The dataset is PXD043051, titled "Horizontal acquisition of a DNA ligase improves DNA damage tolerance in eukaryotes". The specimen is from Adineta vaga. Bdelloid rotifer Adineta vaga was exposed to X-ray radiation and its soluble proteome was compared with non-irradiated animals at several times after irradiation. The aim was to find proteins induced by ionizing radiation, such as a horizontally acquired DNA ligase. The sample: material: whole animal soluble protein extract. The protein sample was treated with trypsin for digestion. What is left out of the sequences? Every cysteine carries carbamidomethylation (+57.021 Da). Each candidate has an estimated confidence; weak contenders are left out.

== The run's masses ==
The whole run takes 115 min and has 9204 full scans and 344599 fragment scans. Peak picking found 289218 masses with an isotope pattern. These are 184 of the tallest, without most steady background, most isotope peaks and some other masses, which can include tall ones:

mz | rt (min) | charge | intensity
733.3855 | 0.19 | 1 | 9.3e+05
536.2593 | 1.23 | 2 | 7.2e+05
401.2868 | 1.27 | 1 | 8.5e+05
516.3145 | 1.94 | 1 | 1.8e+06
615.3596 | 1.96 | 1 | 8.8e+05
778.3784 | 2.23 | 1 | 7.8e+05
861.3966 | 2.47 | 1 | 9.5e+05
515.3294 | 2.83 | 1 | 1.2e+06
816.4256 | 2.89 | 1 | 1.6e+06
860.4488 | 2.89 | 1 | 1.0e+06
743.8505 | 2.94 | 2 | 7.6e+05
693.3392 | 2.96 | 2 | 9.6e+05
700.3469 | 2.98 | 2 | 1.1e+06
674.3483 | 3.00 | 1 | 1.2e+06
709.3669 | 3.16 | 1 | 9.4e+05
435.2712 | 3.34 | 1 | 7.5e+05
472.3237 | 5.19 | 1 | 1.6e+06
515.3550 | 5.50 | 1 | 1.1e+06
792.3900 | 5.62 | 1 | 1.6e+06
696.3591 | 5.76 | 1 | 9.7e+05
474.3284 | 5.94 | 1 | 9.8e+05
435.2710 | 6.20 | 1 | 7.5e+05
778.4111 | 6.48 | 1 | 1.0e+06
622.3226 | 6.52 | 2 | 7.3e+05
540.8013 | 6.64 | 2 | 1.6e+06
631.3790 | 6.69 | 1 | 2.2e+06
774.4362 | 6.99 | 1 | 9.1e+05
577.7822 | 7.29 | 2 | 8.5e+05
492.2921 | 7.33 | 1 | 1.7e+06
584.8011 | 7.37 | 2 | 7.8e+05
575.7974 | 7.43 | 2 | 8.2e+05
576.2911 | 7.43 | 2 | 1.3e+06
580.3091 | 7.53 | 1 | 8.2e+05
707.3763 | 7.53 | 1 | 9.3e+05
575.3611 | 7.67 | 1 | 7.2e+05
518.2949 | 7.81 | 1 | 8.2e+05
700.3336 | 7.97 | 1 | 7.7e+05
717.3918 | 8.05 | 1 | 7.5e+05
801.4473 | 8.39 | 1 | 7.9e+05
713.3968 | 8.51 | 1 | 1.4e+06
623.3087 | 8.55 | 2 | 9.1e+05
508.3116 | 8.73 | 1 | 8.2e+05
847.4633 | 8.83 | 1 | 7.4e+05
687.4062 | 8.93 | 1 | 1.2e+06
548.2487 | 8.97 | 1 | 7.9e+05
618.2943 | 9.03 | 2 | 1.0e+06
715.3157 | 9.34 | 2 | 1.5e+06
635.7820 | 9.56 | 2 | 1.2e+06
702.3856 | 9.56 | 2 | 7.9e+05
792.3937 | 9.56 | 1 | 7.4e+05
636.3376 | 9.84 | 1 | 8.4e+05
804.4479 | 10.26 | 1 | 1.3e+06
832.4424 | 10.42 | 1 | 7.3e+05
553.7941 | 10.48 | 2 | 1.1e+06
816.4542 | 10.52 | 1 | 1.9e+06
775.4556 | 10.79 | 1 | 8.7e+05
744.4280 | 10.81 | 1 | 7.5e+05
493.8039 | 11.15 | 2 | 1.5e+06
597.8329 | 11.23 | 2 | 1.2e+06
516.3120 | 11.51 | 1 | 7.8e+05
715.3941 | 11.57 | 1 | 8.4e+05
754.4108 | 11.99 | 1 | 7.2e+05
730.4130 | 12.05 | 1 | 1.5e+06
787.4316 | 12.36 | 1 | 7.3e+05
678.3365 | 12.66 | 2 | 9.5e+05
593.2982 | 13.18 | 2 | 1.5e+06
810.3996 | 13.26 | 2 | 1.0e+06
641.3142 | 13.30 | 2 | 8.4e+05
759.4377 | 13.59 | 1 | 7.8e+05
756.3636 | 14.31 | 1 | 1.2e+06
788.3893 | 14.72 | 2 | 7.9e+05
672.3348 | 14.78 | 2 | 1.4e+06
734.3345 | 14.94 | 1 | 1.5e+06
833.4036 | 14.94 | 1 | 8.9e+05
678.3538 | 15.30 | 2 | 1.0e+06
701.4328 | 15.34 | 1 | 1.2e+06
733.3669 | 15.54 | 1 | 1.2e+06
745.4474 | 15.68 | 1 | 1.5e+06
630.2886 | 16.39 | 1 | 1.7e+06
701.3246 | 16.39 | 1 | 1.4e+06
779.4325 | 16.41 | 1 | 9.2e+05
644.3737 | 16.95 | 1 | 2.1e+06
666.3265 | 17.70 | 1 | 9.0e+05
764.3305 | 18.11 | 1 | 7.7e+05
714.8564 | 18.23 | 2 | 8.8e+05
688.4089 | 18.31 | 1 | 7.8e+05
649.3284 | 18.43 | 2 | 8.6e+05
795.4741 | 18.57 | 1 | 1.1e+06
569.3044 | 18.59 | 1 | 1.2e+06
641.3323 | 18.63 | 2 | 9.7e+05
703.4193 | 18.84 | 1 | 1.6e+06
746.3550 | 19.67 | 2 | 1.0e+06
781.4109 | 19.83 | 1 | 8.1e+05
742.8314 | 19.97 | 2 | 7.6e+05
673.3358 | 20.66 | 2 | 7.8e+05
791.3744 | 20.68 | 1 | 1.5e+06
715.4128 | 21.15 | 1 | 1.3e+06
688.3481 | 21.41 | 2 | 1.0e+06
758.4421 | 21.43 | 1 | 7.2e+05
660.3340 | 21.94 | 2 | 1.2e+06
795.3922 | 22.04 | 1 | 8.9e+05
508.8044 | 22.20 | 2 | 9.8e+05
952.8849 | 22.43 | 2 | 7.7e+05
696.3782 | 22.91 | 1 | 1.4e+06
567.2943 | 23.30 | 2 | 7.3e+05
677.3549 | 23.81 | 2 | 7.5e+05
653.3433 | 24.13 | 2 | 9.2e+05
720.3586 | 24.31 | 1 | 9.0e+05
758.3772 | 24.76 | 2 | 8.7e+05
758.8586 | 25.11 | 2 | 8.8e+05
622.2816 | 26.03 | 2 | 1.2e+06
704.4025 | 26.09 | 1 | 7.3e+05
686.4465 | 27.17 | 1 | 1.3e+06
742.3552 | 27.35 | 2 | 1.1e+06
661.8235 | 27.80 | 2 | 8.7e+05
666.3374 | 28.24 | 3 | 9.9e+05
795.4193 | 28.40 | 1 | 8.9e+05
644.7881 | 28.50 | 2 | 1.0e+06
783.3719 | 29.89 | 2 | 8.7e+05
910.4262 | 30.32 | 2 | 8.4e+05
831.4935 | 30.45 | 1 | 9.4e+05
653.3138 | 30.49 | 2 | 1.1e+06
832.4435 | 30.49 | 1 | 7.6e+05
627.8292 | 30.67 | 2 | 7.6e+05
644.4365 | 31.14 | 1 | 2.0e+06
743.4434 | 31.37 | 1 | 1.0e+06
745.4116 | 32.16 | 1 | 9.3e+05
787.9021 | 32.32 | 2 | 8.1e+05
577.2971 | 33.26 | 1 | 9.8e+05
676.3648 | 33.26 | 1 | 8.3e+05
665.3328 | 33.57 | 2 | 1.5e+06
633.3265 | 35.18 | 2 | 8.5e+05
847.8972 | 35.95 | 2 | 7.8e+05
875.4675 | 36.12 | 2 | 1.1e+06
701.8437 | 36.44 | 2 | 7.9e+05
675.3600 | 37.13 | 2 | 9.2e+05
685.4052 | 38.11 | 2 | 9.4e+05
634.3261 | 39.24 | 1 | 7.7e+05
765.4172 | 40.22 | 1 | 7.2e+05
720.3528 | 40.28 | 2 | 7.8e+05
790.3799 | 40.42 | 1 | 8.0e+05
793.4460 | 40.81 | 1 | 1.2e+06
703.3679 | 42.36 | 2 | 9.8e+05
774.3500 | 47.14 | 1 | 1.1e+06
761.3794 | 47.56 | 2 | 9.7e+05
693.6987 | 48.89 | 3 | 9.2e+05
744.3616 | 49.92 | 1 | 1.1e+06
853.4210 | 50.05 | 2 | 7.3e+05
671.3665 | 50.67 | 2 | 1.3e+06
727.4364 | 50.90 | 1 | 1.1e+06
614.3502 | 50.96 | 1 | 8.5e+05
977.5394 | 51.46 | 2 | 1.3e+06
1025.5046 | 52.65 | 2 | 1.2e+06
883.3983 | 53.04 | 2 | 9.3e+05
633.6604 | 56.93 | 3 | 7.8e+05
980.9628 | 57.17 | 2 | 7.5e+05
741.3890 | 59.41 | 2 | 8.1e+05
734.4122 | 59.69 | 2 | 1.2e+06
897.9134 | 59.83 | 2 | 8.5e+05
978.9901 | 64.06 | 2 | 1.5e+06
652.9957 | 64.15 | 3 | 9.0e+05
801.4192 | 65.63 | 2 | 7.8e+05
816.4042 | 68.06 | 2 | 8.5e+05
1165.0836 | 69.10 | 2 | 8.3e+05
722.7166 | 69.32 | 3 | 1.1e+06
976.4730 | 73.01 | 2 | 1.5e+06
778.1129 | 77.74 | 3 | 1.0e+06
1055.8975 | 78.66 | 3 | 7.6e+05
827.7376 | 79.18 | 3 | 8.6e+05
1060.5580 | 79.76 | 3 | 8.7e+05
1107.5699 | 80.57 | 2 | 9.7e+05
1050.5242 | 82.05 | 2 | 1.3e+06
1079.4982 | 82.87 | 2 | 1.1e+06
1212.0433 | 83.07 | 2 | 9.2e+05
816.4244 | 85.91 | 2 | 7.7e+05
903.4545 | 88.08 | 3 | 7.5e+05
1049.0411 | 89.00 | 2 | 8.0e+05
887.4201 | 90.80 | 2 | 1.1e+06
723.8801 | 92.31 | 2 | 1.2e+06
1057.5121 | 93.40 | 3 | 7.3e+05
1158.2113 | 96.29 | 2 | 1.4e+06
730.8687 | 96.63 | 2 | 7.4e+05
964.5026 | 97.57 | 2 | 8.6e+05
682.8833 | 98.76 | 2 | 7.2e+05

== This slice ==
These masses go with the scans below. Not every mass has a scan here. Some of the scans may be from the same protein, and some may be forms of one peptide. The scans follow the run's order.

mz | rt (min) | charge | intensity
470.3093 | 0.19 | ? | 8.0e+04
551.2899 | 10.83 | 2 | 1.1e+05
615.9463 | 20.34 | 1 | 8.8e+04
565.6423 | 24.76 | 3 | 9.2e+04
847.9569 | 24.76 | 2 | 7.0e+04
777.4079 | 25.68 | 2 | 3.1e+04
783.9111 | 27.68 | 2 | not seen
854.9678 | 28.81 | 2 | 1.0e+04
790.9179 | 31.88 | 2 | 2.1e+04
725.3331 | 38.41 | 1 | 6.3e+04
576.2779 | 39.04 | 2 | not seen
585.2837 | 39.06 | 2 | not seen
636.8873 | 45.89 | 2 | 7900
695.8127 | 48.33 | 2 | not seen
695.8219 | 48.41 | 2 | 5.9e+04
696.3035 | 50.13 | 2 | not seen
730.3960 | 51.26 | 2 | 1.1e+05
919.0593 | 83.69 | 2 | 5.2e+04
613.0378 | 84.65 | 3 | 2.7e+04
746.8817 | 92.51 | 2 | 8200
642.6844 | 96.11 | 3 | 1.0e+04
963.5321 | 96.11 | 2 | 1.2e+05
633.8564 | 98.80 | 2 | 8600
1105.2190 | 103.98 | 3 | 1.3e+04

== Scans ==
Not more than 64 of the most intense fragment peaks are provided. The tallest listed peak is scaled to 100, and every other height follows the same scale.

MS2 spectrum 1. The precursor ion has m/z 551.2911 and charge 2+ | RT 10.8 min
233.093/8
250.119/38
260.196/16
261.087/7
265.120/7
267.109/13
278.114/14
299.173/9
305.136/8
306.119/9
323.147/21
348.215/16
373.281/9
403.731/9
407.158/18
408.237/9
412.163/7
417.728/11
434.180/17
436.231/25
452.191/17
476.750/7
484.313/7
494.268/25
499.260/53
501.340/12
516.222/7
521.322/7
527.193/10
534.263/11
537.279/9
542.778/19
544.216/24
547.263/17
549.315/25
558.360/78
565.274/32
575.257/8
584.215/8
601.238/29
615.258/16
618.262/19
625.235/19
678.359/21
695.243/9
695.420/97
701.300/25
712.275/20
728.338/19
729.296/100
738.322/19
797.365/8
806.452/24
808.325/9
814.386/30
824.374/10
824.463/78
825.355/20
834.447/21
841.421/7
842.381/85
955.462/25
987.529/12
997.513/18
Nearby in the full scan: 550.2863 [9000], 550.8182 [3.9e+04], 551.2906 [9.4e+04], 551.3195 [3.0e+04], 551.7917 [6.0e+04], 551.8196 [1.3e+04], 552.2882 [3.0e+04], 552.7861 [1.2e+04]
ID: NYEHGQLIK
Reliability: 99%
Lower-ranked matches: nothing close
Protein: Glycerol-3-phosphate dehydrogenase [NAD(+)] (XAT740_LOCUS2355, A0A813S0G9, Adineta ricciae)
Annotated peaks: 260.196 y2, 373.281 y3, 501.340 y4, 558.360 y5, 695.420 y6, 348.215 y6++, 824.463 y7, 987.529 y8, 494.268 y8++, 278.114 b2, 407.158 b3, 544.216 b4, 601.238 b5, 729.296 b6, 842.381 b7, 955.462 b8, 484.313 y4-NH3, 806.452 y7-H2O, 403.731 y7-H2O++, 261.087 b2-NH3, 527.193 b4-NH3, 584.215 b5-NH3, 712.275 b6-NH3, 824.374 b7-H2O, 825.355 b7-NH3, 250.119 a2, 516.222 a4, 701.300 a6, 814.386 a7, 542.778 parent-NH3++, 267.109 int EH, 299.173 int GQL, 323.147 int HGQ, 436.231 int HGQL, 452.191 int EHGQ

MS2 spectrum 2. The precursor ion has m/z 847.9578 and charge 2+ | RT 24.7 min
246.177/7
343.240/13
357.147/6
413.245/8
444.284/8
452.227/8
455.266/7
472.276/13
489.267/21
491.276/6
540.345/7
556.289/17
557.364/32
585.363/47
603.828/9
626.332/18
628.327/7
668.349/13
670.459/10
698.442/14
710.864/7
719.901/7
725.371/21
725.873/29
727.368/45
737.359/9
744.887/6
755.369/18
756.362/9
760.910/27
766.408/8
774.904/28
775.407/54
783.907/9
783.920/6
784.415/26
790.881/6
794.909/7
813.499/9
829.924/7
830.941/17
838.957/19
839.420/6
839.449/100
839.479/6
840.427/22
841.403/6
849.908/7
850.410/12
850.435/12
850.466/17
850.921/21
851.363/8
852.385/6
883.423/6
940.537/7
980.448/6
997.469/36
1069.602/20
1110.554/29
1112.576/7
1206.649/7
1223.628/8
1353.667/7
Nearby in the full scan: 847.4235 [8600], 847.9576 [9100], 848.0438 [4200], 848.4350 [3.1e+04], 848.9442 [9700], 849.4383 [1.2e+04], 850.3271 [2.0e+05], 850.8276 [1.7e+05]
ID: KLTEIINQEHENVK
Reliability: 99%
Lower-ranked matches: nothing close
Protein: Glycerol-3-phosphate dehydrogenase [NAD(+)] (XAT740_LOCUS2355, A0A813S0G9, Adineta ricciae)
Annotated peaks: 489.267 y4, 626.332 y5, 755.369 y6, 883.423 y7, 997.469 y8, 1110.554 y9, 1223.628 y10, 727.368 y12++, 783.907 y13++, 472.276 b4, 585.363 b5, 698.442 b6, 940.537 b8, 1206.649 b10, 603.828 b10++, 668.349 b11++, 725.371 b12++, 774.904 b13++, 737.359 y6-H2O, 980.448 y8-NH3, 444.284 a4, 557.364 a5, 838.957 parent-H2O++, 839.449 parent-NH3++, 725.873 b12++ 13C

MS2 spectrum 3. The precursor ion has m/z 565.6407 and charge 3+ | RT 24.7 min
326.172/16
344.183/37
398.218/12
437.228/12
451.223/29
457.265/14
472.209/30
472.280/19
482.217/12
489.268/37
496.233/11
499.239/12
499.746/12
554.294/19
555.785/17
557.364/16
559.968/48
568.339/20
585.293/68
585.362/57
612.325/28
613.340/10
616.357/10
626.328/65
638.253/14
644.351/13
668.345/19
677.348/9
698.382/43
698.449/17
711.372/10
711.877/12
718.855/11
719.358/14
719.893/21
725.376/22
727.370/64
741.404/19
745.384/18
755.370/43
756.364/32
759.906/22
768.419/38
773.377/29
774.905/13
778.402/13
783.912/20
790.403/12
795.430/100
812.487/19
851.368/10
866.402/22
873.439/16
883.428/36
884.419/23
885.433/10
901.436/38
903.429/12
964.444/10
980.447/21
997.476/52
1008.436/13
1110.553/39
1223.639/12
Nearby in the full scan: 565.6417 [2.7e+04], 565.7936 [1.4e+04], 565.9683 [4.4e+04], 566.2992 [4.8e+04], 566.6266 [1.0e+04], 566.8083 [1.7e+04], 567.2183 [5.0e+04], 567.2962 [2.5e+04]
The same neutral mass as scan 2, at another charge and at about the same time. The peaks in common include that scan's y5, y6, y7, y8, y9, y10, y12++ and y13++.
ID: KLTEIINQEHENVK
Reliability: 99%
Lower-ranked matches: nothing close
Protein: Glycerol-3-phosphate dehydrogenase [NAD(+)] (XAT740_LOCUS2355, A0A813S0G9, Adineta ricciae)
Annotated peaks: 489.268 y4, 626.328 y5, 755.370 y6, 883.428 y7, 997.476 y8, 499.239 y8++, 1110.553 y9, 555.785 y9++, 1223.639 y10, 612.325 y10++, 727.370 y12++, 783.912 y13++, 472.280 b4, 585.362 b5, 698.449 b6, 812.487 b7, 668.345 b11++, 725.376 b12++, 774.905 b13++, 866.402 y7-NH3, 980.447 y8-NH3, 718.855 y12-NH3++, 568.339 b5-NH3, 557.364 a5, 559.968 parent-NH3+++, 326.172 int LTE-H2O, 344.183 int LTE, 457.265 int LTEI, 499.746 y8++ 13C, 719.358 y12-NH3++ 13C

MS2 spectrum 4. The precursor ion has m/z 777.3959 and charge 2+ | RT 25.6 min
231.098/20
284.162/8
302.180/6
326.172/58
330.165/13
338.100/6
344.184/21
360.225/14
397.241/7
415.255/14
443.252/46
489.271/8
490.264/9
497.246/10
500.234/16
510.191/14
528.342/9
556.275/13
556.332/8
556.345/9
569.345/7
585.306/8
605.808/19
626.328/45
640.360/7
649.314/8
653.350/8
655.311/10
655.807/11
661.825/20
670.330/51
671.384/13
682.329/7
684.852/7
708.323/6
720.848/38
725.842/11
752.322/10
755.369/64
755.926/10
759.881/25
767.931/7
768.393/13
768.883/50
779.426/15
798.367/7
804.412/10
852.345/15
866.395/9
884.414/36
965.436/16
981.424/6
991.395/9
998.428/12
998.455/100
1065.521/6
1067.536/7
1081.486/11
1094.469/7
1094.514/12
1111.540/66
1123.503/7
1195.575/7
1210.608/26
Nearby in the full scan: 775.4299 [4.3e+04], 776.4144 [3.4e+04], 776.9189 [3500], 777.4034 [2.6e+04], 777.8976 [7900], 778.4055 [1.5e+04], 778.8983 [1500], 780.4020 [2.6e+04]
ID: LTDIINQ(deam)EHENVK
Reliability: 99%
Lower-ranked matches: nothing close
Protein: a variant or close relative of Glycerol-3-phosphate dehydrogenase [NAD(+)] (XAT740_LOCUS2355, A0A813S0G9, Adineta ricciae)
Annotated peaks: 360.225 y3, 489.271 y4, 626.328 y5, 755.369 y6, 884.414 y7, 998.455 y8, 1111.540 y9, 556.275 y9++, 670.330 y11++, 720.848 y12++, 330.165 b3, 443.252 b4, 556.332 b5, 1065.521 b9, 866.395 y7-H2O, 981.424 y8-NH3, 1094.514 y9-NH3, 653.350 b6-NH3, 415.255 a4, 528.342 a5, 768.393 parent-H2O++, 768.883 parent-NH3++

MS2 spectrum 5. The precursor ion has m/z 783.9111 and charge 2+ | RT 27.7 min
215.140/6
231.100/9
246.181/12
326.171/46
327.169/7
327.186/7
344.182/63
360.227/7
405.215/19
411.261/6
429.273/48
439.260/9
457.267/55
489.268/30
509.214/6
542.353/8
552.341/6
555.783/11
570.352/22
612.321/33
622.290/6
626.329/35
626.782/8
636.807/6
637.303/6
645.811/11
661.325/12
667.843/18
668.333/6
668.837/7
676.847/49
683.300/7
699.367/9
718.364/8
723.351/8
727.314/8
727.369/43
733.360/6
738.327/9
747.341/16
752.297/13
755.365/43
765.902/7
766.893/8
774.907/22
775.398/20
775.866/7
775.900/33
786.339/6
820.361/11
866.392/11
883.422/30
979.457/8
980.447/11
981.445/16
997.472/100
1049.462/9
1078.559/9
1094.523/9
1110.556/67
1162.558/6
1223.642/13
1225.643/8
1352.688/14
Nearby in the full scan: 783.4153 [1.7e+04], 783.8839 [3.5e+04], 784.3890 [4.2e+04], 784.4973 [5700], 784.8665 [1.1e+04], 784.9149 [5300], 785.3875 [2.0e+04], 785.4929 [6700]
Against scan 3, this peptide measures about 128.09 Da lighter. Recurring here: that scan's y6, y7, y8, y9, y9++, y10, y10++ and y12++. Moved by the same mass, divided by the ion's charge: scan 3's b4 to 344.182 (b3 here), b5 to 457.267 (b4 here), b6 to 570.352 (b5 here), b12++ to 661.325 (b11++ here).
ID: LTEIINQEHENVK
Reliability: 99%
Lower-ranked matches: nothing close
Protein: Glycerol-3-phosphate dehydrogenase [NAD(+)] (XAT740_LOCUS2355, A0A813S0G9, Adineta ricciae)
Annotated peaks: 246.181 y2, 360.227 y3, 489.268 y4, 626.329 y5, 755.365 y6, 883.422 y7, 997.472 y8, 1110.556 y9, 555.783 y9++, 1223.642 y10, 612.321 y10++, 1352.688 y11, 676.847 y11++, 727.369 y12++, 215.140 b2, 344.182 b3, 457.267 b4, 570.352 b5, 1078.559 b9, 661.325 b11++, 979.457 y8-H2O, 980.447 y8-NH3, 667.843 y11-H2O++, 668.333 y11-NH3++, 718.364 y12-H2O++, 326.171 b3-H2O, 439.260 b4-H2O, 552.341 b5-H2O, 429.273 a4, 542.353 a5, 774.907 parent-H2O++, 775.398 parent-NH3++, 231.100 int TE, 509.214 int NQEH, 668.837 y11-NH3++ 13C, 775.900 parent-NH3++ 13C
Probably co-isolated: LYQLTQHYEESR, 2+, precursor 783.88. Ions: 405.215 b3, 683.300 y5, 820.361 y6, 1049.462 y8, 1162.558 y9

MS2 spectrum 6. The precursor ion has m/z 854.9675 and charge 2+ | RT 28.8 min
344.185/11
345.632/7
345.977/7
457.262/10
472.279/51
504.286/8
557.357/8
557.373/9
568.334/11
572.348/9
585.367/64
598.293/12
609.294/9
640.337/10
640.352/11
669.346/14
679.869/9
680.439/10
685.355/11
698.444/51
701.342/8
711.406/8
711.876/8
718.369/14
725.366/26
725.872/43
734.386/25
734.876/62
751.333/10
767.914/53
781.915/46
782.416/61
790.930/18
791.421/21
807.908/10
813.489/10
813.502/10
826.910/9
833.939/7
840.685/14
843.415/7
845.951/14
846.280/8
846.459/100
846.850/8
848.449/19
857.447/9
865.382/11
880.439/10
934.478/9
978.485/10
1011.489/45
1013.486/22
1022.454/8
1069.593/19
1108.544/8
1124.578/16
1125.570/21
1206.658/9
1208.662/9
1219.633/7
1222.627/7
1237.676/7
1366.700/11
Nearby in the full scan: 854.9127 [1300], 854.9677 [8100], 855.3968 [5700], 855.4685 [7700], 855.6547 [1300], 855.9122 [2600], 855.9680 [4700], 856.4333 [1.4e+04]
ID: unknown

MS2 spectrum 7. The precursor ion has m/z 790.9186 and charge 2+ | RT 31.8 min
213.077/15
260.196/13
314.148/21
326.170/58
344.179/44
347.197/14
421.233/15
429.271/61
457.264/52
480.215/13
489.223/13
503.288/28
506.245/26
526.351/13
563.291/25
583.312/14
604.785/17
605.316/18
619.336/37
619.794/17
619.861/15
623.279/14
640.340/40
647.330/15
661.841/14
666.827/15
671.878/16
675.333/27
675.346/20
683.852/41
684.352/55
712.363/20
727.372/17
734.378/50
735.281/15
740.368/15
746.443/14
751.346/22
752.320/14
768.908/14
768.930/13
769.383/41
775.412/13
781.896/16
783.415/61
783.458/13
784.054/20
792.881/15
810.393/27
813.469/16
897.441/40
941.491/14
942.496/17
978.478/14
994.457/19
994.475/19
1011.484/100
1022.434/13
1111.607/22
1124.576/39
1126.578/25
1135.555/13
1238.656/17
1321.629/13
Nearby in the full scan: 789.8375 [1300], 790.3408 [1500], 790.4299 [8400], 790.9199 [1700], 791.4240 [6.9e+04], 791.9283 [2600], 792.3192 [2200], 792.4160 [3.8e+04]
ID: none found

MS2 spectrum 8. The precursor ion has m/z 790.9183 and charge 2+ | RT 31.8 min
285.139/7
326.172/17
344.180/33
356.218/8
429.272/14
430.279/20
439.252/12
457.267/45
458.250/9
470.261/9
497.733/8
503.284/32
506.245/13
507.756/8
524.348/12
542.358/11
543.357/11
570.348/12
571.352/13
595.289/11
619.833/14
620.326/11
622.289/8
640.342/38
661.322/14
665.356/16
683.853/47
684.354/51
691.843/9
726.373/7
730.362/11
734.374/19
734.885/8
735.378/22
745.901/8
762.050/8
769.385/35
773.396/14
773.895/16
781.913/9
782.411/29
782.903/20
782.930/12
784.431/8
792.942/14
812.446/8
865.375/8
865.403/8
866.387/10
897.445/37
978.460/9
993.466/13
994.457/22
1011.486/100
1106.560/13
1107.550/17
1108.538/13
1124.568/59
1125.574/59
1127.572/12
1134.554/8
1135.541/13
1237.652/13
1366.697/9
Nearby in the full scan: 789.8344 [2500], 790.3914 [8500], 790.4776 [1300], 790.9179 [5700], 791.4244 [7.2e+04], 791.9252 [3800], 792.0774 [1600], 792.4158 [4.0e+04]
ID: unknown

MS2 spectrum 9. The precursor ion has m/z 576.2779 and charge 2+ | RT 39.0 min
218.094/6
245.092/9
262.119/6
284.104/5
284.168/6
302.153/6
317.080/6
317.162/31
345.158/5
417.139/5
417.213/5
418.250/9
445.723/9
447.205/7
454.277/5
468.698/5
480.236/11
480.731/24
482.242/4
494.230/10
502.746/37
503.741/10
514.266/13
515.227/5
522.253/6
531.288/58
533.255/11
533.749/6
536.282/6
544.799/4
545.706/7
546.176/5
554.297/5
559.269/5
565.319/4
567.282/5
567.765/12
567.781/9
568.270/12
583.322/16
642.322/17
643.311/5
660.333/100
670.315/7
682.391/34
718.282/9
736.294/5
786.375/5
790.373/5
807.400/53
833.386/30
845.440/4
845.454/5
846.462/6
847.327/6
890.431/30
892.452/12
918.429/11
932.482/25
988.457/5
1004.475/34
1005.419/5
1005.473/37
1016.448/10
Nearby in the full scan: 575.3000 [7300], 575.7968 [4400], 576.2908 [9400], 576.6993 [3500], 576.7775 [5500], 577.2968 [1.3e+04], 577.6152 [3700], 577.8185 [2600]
ID: FNT(-h2o)FENEIR
Reliability: 90%
Lower-ranked matches: nothing close
Protein: Glycerol-3-phosphate dehydrogenase [NAD(+)] (XAT740_LOCUS2355, A0A813S0G9, Adineta ricciae)
Annotated peaks: 531.288 y4, 660.333 y5, 807.400 y6, 890.431 y7, 445.723 y7++, 1004.475 y8, 502.746 y8++, 262.119 b2, 345.158 b3, 514.266 y4-NH3, 642.322 y5-H2O, 643.311 y5-NH3, 790.373 y6-NH3, 494.230 y8-NH3++, 245.092 b2-NH3, 718.282 b6-NH3, 847.327 b7-NH3, 317.162 a3, 567.282 parent-H2O++, 567.765 parent-NH3++, 568.270 parent-NH3++ 13C, 1005.473 y8 13C

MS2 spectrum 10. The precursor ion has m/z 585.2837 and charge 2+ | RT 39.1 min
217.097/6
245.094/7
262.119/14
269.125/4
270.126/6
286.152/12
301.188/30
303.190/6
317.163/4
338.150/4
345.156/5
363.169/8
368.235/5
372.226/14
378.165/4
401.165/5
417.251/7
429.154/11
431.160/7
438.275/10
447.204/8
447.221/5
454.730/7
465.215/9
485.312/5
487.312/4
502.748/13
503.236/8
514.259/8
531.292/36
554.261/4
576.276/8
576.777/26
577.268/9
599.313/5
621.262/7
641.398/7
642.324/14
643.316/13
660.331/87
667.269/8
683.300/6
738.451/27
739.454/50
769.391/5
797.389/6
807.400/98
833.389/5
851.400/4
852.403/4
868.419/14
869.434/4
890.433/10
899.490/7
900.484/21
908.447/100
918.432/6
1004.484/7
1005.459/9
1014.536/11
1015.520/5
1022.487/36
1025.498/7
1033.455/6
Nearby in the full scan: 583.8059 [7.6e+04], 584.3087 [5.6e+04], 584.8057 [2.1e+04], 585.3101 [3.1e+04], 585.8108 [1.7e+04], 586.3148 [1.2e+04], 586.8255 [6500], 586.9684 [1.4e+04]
Relative to scan 9, the neutral mass is about 18.01 Da heavier. Recurring here: that scan's b2, y4, y5 and y6. Moved by the same mass, divided by the ion's charge: scan 9's b3 to 363.169, y7 to 908.447, y7++ to 454.730, y8 to 1022.487.
ID: FNTFENEIR
Reliability: 99%
Lower-ranked matches: nothing close
Protein: Glycerol-3-phosphate dehydrogenase [NAD(+)] (XAT740_LOCUS2355, A0A813S0G9, Adineta ricciae)
Annotated peaks: 417.251 y3, 531.292 y4, 660.331 y5, 807.400 y6, 908.447 y7, 454.730 y7++, 1022.487 y8, 262.119 b2, 363.169 b3, 514.259 y4-NH3, 642.324 y5-H2O, 643.316 y5-NH3, 890.433 y7-H2O, 1004.484 y8-H2O, 1005.459 y8-NH3, 502.748 y8-H2O++, 503.236 y8-NH3++, 245.094 b2-NH3, 345.156 b3-H2O, 621.262 b5-H2O, 576.276 parent-H2O++, 576.777 parent-NH3++, 378.165 int TFE

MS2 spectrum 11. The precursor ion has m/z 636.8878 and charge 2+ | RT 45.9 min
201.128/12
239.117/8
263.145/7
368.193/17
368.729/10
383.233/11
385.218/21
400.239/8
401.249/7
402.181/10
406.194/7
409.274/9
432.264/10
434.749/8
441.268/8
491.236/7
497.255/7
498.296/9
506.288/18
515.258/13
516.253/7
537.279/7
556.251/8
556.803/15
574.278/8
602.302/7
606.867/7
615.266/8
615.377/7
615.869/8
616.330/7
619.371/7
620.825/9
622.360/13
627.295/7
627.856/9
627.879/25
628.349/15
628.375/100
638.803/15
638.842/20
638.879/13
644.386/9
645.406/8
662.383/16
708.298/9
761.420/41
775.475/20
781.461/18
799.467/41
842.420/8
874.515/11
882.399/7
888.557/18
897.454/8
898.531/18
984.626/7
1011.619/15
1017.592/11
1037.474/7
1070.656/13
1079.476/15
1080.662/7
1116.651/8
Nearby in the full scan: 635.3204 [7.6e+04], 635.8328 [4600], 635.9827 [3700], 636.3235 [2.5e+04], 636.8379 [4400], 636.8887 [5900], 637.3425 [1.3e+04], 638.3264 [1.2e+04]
ID: RVELLSTVISR
Reliability: 99%
Lower-ranked matches: nothing close
Protein: Glycerol-3-phosphate dehydrogenase [NAD(+)] (XAT740_LOCUS2355, A0A813S0G9, Adineta ricciae)
Annotated peaks: 662.383 y6, 775.475 y7, 888.557 y8, 1017.592 y9, 1116.651 y10, 385.218 b3, 498.296 b4, 799.467 b7, 400.239 b7++, 898.531 b8, 1011.619 b9, 368.193 b3-NH3, 781.461 b7-H2O, 1080.662 b10-H2O, 627.879 parent-H2O++, 628.375 parent-NH3++

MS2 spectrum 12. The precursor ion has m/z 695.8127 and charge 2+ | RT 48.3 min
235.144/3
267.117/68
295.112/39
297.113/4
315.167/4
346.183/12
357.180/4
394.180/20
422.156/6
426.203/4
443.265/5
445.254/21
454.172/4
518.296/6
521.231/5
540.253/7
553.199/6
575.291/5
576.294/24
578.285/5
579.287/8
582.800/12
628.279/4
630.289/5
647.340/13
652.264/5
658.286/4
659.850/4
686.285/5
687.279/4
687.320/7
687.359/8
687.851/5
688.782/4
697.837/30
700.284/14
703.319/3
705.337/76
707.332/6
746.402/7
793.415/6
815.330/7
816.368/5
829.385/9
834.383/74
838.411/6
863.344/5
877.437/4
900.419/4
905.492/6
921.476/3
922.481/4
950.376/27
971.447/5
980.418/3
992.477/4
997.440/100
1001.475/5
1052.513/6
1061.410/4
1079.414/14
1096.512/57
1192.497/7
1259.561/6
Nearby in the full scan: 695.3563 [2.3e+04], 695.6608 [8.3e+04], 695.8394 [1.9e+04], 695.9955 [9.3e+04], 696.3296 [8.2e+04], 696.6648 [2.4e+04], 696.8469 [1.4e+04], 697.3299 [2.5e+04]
ID: MYVYEEMVNGR
Reliability: 99%
Lower-ranked matches: nothing close
Protein: Glycerol-3-phosphate dehydrogenase [NAD(+)] (XAT740_LOCUS2355, A0A813S0G9, Adineta ricciae)
Annotated peaks: 346.183 y3, 445.254 y4, 576.294 y5, 705.337 y6, 834.383 y7, 997.440 y8, 1096.512 y9, 1259.561 y10, 630.289 y10++, 295.112 b2, 394.180 b3, 686.285 b5, 815.330 b6, 687.320 y6-H2O, 816.368 y7-H2O, 980.418 y8-NH3, 540.253 y9-NH3++, 267.117 a2, 422.156 int YEE, 426.203 int YVY, 553.199 int YEEM

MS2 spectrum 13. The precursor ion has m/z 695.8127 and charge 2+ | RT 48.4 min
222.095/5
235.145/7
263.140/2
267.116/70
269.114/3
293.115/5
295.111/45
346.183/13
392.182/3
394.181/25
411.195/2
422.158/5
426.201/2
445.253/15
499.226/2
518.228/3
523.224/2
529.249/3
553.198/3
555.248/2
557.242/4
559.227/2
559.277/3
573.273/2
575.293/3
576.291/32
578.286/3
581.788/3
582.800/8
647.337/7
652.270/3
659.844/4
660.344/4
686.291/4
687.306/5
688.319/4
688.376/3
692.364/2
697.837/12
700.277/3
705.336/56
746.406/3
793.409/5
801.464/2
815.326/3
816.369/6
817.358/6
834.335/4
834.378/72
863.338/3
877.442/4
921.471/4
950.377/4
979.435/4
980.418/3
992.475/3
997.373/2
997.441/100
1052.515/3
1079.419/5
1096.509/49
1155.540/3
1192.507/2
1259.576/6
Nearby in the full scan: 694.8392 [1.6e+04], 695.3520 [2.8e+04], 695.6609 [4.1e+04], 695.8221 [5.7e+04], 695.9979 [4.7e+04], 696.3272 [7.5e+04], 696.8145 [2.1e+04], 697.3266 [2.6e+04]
Same precursor as scan 12 and at about the same time. The peaks in common include scan 12's y3, y4, y5, y6, y7, y8, y9 and y10.
ID: MYVYEEMVNGR
Reliability: 99%
Lower-ranked matches: nothing close
Protein: Glycerol-3-phosphate dehydrogenase [NAD(+)] (XAT740_LOCUS2355, A0A813S0G9, Adineta ricciae)
Annotated peaks: 346.183 y3, 445.253 y4, 576.291 y5, 705.336 y6, 834.378 y7, 997.441 y8, 499.226 y8++, 1096.509 y9, 1259.576 y10, 295.111 b2, 394.181 b3, 557.242 b4, 686.291 b5, 815.326 b6, 816.369 y7-H2O, 817.358 y7-NH3, 979.435 y8-H2O, 980.418 y8-NH3, 267.116 a2, 529.249 a4, 235.145 int YV-CO, 263.140 int YV, 293.115 int YE, 392.182 int VYE, 422.158 int YEE, 426.201 int YVY, 553.198 int YEEM, 555.248 int YVYE

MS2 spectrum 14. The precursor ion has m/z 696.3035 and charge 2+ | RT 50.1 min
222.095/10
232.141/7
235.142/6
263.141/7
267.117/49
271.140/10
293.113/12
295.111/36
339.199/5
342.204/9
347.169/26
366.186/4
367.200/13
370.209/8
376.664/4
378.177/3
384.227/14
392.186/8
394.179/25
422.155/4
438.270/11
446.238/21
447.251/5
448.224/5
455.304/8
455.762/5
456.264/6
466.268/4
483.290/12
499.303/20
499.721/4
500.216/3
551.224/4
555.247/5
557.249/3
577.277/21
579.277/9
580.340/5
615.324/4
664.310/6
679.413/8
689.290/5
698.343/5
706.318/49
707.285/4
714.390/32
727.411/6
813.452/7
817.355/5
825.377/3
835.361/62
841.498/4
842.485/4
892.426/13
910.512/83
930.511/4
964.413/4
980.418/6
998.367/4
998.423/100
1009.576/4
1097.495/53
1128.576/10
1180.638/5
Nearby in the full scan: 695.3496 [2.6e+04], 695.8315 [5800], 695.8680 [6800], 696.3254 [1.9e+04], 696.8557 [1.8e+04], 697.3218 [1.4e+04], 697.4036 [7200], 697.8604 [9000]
ID: MYVYEEMVDGR
Reliability: 99%
Lower-ranked matches: nothing close
Protein: Glycerol-3-phosphate dehydrogenase [NAD(+)] (XAT740_LOCUS2355, A0A813S0G9, Adineta ricciae) (or a close relative)
Annotated peaks: 232.141 y2, 347.169 y3, 446.238 y4, 577.277 y5, 706.318 y6, 835.361 y7, 998.423 y8, 499.721 y8++, 1097.495 y9, 295.111 b2, 394.179 b3, 557.249 b4, 689.290 y6-NH3, 817.355 y7-H2O, 980.418 y8-H2O, 267.117 a2, 366.186 a3, 235.142 int YV-CO, 263.141 int YV, 293.113 int YE, 422.155 int YEE, 555.247 int YVYE

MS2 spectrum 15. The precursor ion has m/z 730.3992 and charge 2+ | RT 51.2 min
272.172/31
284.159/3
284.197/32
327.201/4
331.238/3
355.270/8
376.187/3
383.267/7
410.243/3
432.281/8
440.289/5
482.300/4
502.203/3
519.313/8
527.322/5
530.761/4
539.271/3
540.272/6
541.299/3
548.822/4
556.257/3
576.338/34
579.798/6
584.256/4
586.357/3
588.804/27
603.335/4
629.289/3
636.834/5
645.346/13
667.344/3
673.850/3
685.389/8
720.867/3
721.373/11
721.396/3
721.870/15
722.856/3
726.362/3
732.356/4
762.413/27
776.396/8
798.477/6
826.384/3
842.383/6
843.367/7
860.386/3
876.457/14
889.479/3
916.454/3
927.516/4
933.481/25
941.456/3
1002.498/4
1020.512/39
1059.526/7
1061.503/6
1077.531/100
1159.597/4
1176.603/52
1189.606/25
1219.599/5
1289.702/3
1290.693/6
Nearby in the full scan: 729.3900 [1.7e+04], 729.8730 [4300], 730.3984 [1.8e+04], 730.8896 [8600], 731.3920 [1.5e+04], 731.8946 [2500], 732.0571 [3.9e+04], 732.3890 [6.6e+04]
ID: VAIVGSGNWGSTIAK
Reliability: 99%
Lower-ranked matches: nothing close
Protein: Glycerol-3-phosphate dehydrogenase [NAD(+)] (XAT740_LOCUS2355, A0A813S0G9, Adineta ricciae)
Annotated peaks: 331.238 y3, 432.281 y4, 519.313 y5, 576.338 y6, 762.413 y7, 876.457 y8, 933.481 y9, 1020.512 y10, 1077.531 y11, 539.271 y11++, 1176.603 y12, 588.804 y12++, 1289.702 y13, 645.346 y13++, 284.197 b3, 383.267 b4, 440.289 b5, 527.322 b6, 916.454 y9-NH3, 1002.498 y10-H2O, 1059.526 y11-H2O, 530.761 y11-NH3++, 579.798 y12-H2O++, 636.834 y13-NH3++, 355.270 a4, 721.396 parent-H2O++

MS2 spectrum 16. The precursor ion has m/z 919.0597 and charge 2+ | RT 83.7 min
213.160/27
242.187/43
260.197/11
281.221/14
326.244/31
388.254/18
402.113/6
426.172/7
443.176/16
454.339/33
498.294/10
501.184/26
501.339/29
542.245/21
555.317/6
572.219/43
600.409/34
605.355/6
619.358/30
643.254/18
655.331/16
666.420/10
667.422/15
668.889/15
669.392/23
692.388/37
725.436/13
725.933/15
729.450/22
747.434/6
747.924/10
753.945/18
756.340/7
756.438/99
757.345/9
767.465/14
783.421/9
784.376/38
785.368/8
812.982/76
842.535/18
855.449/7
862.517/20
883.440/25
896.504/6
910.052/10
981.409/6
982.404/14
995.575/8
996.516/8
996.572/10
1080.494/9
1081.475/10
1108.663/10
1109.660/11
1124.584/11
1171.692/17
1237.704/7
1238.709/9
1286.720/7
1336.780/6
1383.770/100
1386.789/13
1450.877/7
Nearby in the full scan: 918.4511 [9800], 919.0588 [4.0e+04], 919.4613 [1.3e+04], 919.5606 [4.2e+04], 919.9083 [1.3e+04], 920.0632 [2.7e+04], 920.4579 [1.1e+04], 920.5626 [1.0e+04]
ID: LVIKPDTEVIEVLGALK
Reliability: 50%
Lower-ranked matches: IVIKPDTEVIEVLGALK - 50%
These differ only by I and L, which have the same mass.
Protein: Glycerol-3-phosphate dehydrogenase [NAD(+)] (XAT740_LOCUS2355, A0A813S0G9, Adineta ricciae)
Annotated peaks under the best match: 260.197 y2, 388.254 y4, 501.339 y5, 600.409 y6, 729.450 y7, 842.535 y8, 1171.692 y11, 1286.720 y12, 1383.770 y13, 692.388 y13++, 756.438 y14++, 812.982 y15++, 862.517 y16++, 213.160 b2, 326.244 b3, 454.339 b4, 666.420 b6, 767.465 b7, 896.504 b8, 995.575 b9, 498.294 b9++, 1108.663 b10, 1237.704 b11, 619.358 b11++, 1336.780 b12, 668.889 b12++, 725.436 b13++, 753.945 b14++, 242.187 y2-H2O, 747.434 y14-H2O++, 747.924 y14-NH3++, 910.052 parent-H2O++, 443.176 int PDTE, 542.245 int PDTEV, 655.331 int PDTEVI, 669.392 b12++ 13C, 725.933 b13++ 13C, 996.572 b9 13C, 1109.660 b10 13C, 1238.709 b11 13C

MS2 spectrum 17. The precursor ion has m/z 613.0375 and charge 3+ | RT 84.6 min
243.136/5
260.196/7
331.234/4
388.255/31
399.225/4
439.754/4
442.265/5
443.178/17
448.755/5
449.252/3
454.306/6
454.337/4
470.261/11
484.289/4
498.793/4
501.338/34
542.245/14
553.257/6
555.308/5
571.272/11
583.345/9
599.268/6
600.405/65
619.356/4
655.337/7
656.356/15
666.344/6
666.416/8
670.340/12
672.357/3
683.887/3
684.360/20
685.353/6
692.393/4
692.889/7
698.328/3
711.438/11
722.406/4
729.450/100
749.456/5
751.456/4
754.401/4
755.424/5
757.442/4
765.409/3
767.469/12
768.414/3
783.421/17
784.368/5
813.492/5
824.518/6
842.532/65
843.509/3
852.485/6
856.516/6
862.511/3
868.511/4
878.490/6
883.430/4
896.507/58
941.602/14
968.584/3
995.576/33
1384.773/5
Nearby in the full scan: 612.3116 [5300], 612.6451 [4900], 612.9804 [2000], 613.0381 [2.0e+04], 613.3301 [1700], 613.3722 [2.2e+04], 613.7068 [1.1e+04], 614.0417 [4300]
ID: LVIKPDTEVIEVLGALK
Reliability: 50%
Lower-ranked matches: IVIKPDTEVIEVLGALK - 50%
These differ only by I and L, which have the same mass.
Protein: Glycerol-3-phosphate dehydrogenase [NAD(+)] (XAT740_LOCUS2355, A0A813S0G9, Adineta ricciae)
Annotated peaks under the best match: 260.196 y2, 331.234 y3, 388.255 y4, 501.338 y5, 600.405 y6, 729.450 y7, 842.532 y8, 941.602 y9, 692.393 y13++, 862.511 y16++, 454.337 b4, 666.416 b6, 767.469 b7, 896.507 b8, 448.755 b8++, 995.576 b9, 619.356 b11++, 711.438 y7-H2O, 824.518 y8-H2O, 749.456 b7-H2O, 878.490 b8-H2O, 439.754 b8-H2O++, 868.511 a8, 399.225 int EVLG, 443.178 int PDTE, 542.245 int PDTEV, 692.889 y13++ 13C

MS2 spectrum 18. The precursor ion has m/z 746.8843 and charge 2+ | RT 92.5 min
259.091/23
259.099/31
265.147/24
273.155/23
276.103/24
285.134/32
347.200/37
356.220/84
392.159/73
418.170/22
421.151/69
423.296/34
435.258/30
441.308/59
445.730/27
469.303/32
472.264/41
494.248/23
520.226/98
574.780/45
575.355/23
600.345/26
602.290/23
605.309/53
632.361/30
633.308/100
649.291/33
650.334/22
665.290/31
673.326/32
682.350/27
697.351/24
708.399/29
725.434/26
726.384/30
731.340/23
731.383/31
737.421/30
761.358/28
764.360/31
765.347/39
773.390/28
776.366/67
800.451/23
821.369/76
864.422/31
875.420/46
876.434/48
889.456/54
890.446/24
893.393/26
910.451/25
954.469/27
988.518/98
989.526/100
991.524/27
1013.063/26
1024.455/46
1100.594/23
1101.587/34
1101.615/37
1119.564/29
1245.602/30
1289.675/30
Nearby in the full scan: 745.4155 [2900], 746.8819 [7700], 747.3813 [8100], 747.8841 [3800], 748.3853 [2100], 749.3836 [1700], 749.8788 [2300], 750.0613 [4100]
ID: LLEIPCYVLMGAN
Reliability: 99%
Lower-ranked matches: nothing close
Protein: a variant or close relative of Glycerol-3-phosphate dehydrogenase [NAD(+)] (XAT740_LOCUS2355, A0A813S0G9, Adineta ricciae)
Annotated peaks: 392.159 y4, 1024.455 y9, 356.220 b3, 469.303 b4, 726.384 b6, 889.456 b7, 988.518 b8, 1101.615 b9, 1289.675 b11, 441.308 a4, 989.526 b8 13C

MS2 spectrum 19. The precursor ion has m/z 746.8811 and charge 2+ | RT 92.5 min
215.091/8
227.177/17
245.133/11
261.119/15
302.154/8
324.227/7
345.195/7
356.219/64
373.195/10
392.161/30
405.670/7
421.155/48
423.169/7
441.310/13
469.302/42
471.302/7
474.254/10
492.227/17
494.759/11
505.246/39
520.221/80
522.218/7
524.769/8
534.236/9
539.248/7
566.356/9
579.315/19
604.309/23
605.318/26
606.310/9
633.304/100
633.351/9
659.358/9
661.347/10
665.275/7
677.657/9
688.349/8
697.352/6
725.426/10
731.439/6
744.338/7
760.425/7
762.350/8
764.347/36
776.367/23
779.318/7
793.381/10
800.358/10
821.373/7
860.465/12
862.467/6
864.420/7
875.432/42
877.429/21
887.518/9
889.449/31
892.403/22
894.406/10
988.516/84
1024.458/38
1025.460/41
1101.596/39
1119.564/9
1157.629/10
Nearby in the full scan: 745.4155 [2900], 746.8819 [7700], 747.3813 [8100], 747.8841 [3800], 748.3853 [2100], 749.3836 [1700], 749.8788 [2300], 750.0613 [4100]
Same precursor as scan 18 and at about the same time. Recurring here: scan 18's b3, b4, b7, b8, b9, y4 and y9.
ID: LLEIPCYVLMGAN
Reliability: 99%
Lower-ranked matches: nothing close
Protein: a variant or close relative of Glycerol-3-phosphate dehydrogenase [NAD(+)] (XAT740_LOCUS2355, A0A813S0G9, Adineta ricciae)
Annotated peaks: 261.119 y3, 392.161 y4, 505.246 y5, 604.309 y6, 1024.458 y9, 227.177 b2, 356.219 b3, 469.302 b4, 566.356 b5, 889.449 b7, 988.516 b8, 1101.596 b9, 441.310 a4, 302.154 int LMG, 421.155 int PCY, 423.169 int CYV, 520.221 int PCYV, 534.236 int IPCY, 633.304 int PCYVL, 764.347 int PCYVLM, 1025.460 y9 13C

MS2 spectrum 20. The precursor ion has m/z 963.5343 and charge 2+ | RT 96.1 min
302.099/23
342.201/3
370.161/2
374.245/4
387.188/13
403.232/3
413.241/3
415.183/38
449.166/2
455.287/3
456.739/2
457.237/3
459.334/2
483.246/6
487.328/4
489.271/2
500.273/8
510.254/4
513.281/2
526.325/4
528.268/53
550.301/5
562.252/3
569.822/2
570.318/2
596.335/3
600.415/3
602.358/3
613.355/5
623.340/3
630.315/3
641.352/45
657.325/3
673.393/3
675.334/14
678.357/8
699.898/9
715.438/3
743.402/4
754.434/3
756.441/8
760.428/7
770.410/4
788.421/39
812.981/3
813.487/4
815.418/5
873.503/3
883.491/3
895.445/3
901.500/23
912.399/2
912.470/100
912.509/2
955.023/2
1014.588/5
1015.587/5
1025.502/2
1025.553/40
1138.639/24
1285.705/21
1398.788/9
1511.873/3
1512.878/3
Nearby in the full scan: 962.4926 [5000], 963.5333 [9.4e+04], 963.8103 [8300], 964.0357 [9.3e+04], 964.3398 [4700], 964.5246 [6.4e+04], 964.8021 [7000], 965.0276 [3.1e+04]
ID: DADILLFILPHQFVER
Reliability: 99%
Lower-ranked matches: nothing close
Protein: Glycerol-3-phosphate dehydrogenase [NAD(+)] (XAT740_LOCUS2355, A0A813S0G9, Adineta ricciae)
Annotated peaks: 403.232 y3, 550.301 y4, 678.357 y5, 815.418 y6, 912.470 y7, 1025.553 y8, 513.281 y8++, 1138.639 y9, 569.822 y9++, 1285.705 y10, 1398.788 y11, 699.898 y11++, 1511.873 y12, 756.441 y12++, 812.981 y13++, 302.099 b3, 415.183 b4, 528.268 b5, 641.352 b6, 788.421 b7, 901.500 b8, 1014.588 b9, 895.445 y7-NH3, 510.254 b5-H2O, 623.340 b6-H2O, 770.410 b7-H2O, 883.491 b8-H2O, 387.188 a4, 500.273 a5, 613.355 a6, 760.428 a7, 873.503 a8, 955.023 parent-NH3++, 342.201 int DIL, 374.245 int LLF, 413.241 int ADIL, 455.287 int DILL, 487.328 int ILLF, 813.487 y13++ 13C, 1015.587 b9 13C, 1512.878 y12 13C

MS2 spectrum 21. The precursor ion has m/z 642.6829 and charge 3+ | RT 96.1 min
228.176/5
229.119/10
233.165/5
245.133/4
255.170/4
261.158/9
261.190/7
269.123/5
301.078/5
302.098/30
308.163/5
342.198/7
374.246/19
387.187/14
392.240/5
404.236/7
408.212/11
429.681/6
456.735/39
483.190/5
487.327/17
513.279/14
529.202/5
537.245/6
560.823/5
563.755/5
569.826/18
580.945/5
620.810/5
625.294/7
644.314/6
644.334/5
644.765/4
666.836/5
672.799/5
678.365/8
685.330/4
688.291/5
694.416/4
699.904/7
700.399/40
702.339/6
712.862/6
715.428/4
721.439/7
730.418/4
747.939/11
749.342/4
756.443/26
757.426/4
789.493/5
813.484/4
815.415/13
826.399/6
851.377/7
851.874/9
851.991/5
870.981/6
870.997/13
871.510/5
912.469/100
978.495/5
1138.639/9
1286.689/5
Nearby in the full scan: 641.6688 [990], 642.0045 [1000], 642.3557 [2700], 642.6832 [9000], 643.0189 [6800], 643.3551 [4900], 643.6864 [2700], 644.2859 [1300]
Same neutral mass as scan 20, in a different charge state and at about the same time. Shared peaks include scan 20's y5, y6, y7, y8++, y9, y9++, y11++ and y12++.
ID: DADILLFILPHQFVER
Reliability: 90%
Lower-ranked matches: nothing close
Protein: Glycerol-3-phosphate dehydrogenase [NAD(+)] (XAT740_LOCUS2355, A0A813S0G9, Adineta ricciae)
Annotated peaks: 678.365 y5, 815.415 y6, 408.212 y6++, 912.469 y7, 456.735 y7++, 513.279 y8++, 1138.639 y9, 569.826 y9++, 699.904 y11++, 756.443 y12++, 302.098 b3, 560.823 y9-H2O++, 747.939 y12-NH3++, 229.119 int DI, 233.165 int LF-CO, 261.158 int LF, 374.246 int LLF, 487.327 int ILLF

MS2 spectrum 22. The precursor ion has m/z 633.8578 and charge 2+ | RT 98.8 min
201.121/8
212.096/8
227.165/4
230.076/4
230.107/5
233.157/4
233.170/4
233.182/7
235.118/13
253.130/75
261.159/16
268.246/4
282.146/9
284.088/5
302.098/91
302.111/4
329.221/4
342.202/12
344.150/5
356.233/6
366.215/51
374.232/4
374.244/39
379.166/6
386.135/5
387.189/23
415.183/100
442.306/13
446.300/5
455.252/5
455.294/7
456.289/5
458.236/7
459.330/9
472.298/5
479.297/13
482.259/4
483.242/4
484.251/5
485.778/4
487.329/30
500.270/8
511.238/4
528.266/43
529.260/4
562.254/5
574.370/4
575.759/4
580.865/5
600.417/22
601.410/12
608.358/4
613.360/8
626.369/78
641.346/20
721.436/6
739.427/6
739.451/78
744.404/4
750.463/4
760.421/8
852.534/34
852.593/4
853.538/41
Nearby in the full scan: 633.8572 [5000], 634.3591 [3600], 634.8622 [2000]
Relative to scan 20, this peptide measures about 659.35 Da lighter. The peaks in common include scan 20's b3, b4, b5 and b6. Moved by the same mass: scan 20's y9 to 479.297 (y4 here), y11 to 739.451 (y6 here), y12 to 852.534 (y7 here).
ID: DADILLFILPH
Reliability: 99%
Lower-ranked matches: nothing close
Protein: Glycerol-3-phosphate dehydrogenase [NAD(+)] (XAT740_LOCUS2355, A0A813S0G9, Adineta ricciae)
Annotated peaks: 253.130 y2, 366.215 y3, 479.297 y4, 626.369 y5, 739.451 y6, 852.534 y7, 302.098 b3, 415.183 b4, 528.266 b5, 641.346 b6, 235.118 y2-H2O, 284.088 b3-H2O, 387.189 a4, 500.270 a5, 613.360 a6, 261.159 int LF, 342.202 int DIL, 374.244 int LLF, 487.329 int ILLF

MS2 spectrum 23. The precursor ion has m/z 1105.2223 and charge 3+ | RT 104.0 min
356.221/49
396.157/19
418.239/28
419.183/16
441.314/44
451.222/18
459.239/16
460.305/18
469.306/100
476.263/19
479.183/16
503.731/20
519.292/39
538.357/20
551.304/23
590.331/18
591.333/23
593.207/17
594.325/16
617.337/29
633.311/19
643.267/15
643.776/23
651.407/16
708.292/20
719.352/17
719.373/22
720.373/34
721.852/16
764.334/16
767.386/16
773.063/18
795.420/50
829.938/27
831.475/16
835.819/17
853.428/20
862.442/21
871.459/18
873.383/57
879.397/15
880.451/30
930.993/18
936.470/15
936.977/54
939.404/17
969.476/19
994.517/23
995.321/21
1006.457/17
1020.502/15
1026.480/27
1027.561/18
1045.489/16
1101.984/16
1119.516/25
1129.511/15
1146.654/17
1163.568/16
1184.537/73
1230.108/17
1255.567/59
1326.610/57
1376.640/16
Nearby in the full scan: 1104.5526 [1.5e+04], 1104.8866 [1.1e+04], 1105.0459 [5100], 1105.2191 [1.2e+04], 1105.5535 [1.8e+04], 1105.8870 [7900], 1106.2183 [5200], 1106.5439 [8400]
ID: LLEIPCYVLMGANIATEVAAGTFCEATVGSR
Reliability: 90%
Lower-ranked matches: nothing close
Protein: a variant or close relative of Glycerol-3-phosphate dehydrogenase [NAD(+)] (XAT740_LOCUS2355, A0A813S0G9, Adineta ricciae)
Annotated peaks: 418.239 y4, 519.292 y5, 590.331 y6, 719.373 y7, 879.397 y8, 1026.480 y9, 1184.537 y11, 1255.567 y12, 1326.610 y13, 1163.568 y23++, 356.221 b3, 469.306 b4, 871.459 b7-H2O, 633.311 int PCYVL

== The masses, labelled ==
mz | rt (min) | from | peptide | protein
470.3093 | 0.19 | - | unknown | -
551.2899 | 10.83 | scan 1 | NYEHGQLIK | Glycerol-3-phosphate dehydrogenase [NAD(+)] (A0A813S0G9)
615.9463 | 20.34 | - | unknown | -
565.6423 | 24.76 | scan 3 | KLTEIINQEHENVK | Glycerol-3-phosphate dehydrogenase [NAD(+)] (A0A813S0G9)
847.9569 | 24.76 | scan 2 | KLTEIINQEHENVK | Glycerol-3-phosphate dehydrogenase [NAD(+)] (A0A813S0G9)
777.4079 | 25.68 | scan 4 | LTDIINQ(deam)EHENVK | a variant or close relative of Glycerol-3-phosphate dehydrogenase [NAD(+)] (A0A813S0G9)
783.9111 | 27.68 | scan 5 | LTEIINQEHENVK | Glycerol-3-phosphate dehydrogenase [NAD(+)] (A0A813S0G9)
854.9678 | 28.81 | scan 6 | unknown | -
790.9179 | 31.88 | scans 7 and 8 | unknown | -
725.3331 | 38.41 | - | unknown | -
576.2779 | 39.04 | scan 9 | FNT(-h2o)FENEIR | Glycerol-3-phosphate dehydrogenase [NAD(+)] (A0A813S0G9)
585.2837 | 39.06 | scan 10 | FNTFENEIR | Glycerol-3-phosphate dehydrogenase [NAD(+)] (A0A813S0G9)
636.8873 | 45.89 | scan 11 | RVELLSTVISR | Glycerol-3-phosphate dehydrogenase [NAD(+)] (A0A813S0G9)
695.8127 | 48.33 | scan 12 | MYVYEEMVNGR | Glycerol-3-phosphate dehydrogenase [NAD(+)] (A0A813S0G9)
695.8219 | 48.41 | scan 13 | MYVYEEMVNGR | Glycerol-3-phosphate dehydrogenase [NAD(+)] (A0A813S0G9)
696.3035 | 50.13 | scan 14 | MYVYEEMVDGR | Glycerol-3-phosphate dehydrogenase [NAD(+)] (A0A813S0G9) (or a close relative)
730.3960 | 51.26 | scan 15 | VAIVGSGNWGSTIAK | Glycerol-3-phosphate dehydrogenase [NAD(+)] (A0A813S0G9)
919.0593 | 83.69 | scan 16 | LVIKPDTEVIEVLGALK (I or L uncertain) | Glycerol-3-phosphate dehydrogenase [NAD(+)] (A0A813S0G9)
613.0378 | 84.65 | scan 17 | LVIKPDTEVIEVLGALK (I or L uncertain) | Glycerol-3-phosphate dehydrogenase [NAD(+)] (A0A813S0G9)
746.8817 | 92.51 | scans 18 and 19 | LLEIPCYVLMGAN | a variant or close relative of Glycerol-3-phosphate dehydrogenase [NAD(+)] (A0A813S0G9)
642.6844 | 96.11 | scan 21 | DADILLFILPHQFVER | Glycerol-3-phosphate dehydrogenase [NAD(+)] (A0A813S0G9)
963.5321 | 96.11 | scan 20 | DADILLFILPHQFVER | Glycerol-3-phosphate dehydrogenase [NAD(+)] (A0A813S0G9)
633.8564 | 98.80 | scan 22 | DADILLFILPH | Glycerol-3-phosphate dehydrogenase [NAD(+)] (A0A813S0G9)
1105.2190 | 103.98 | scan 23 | LLEIPCYVLMGANIATEVAAGTFCEATVGSR | a variant or close relative of Glycerol-3-phosphate dehydrogenase [NAD(+)] (A0A813S0G9)

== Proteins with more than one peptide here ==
- Scans 1, 2, 3, 4, 5, 9, 10, 11, 12, 13, 14, 15, 16, 17, 18, 19, 20, 21, 22 and 23: 14 peptides of Glycerol-3-phosphate dehydrogenase [NAD(+)] (XAT740_LOCUS2355, A0A813S0G9, Adineta ricciae) or of its close relatives.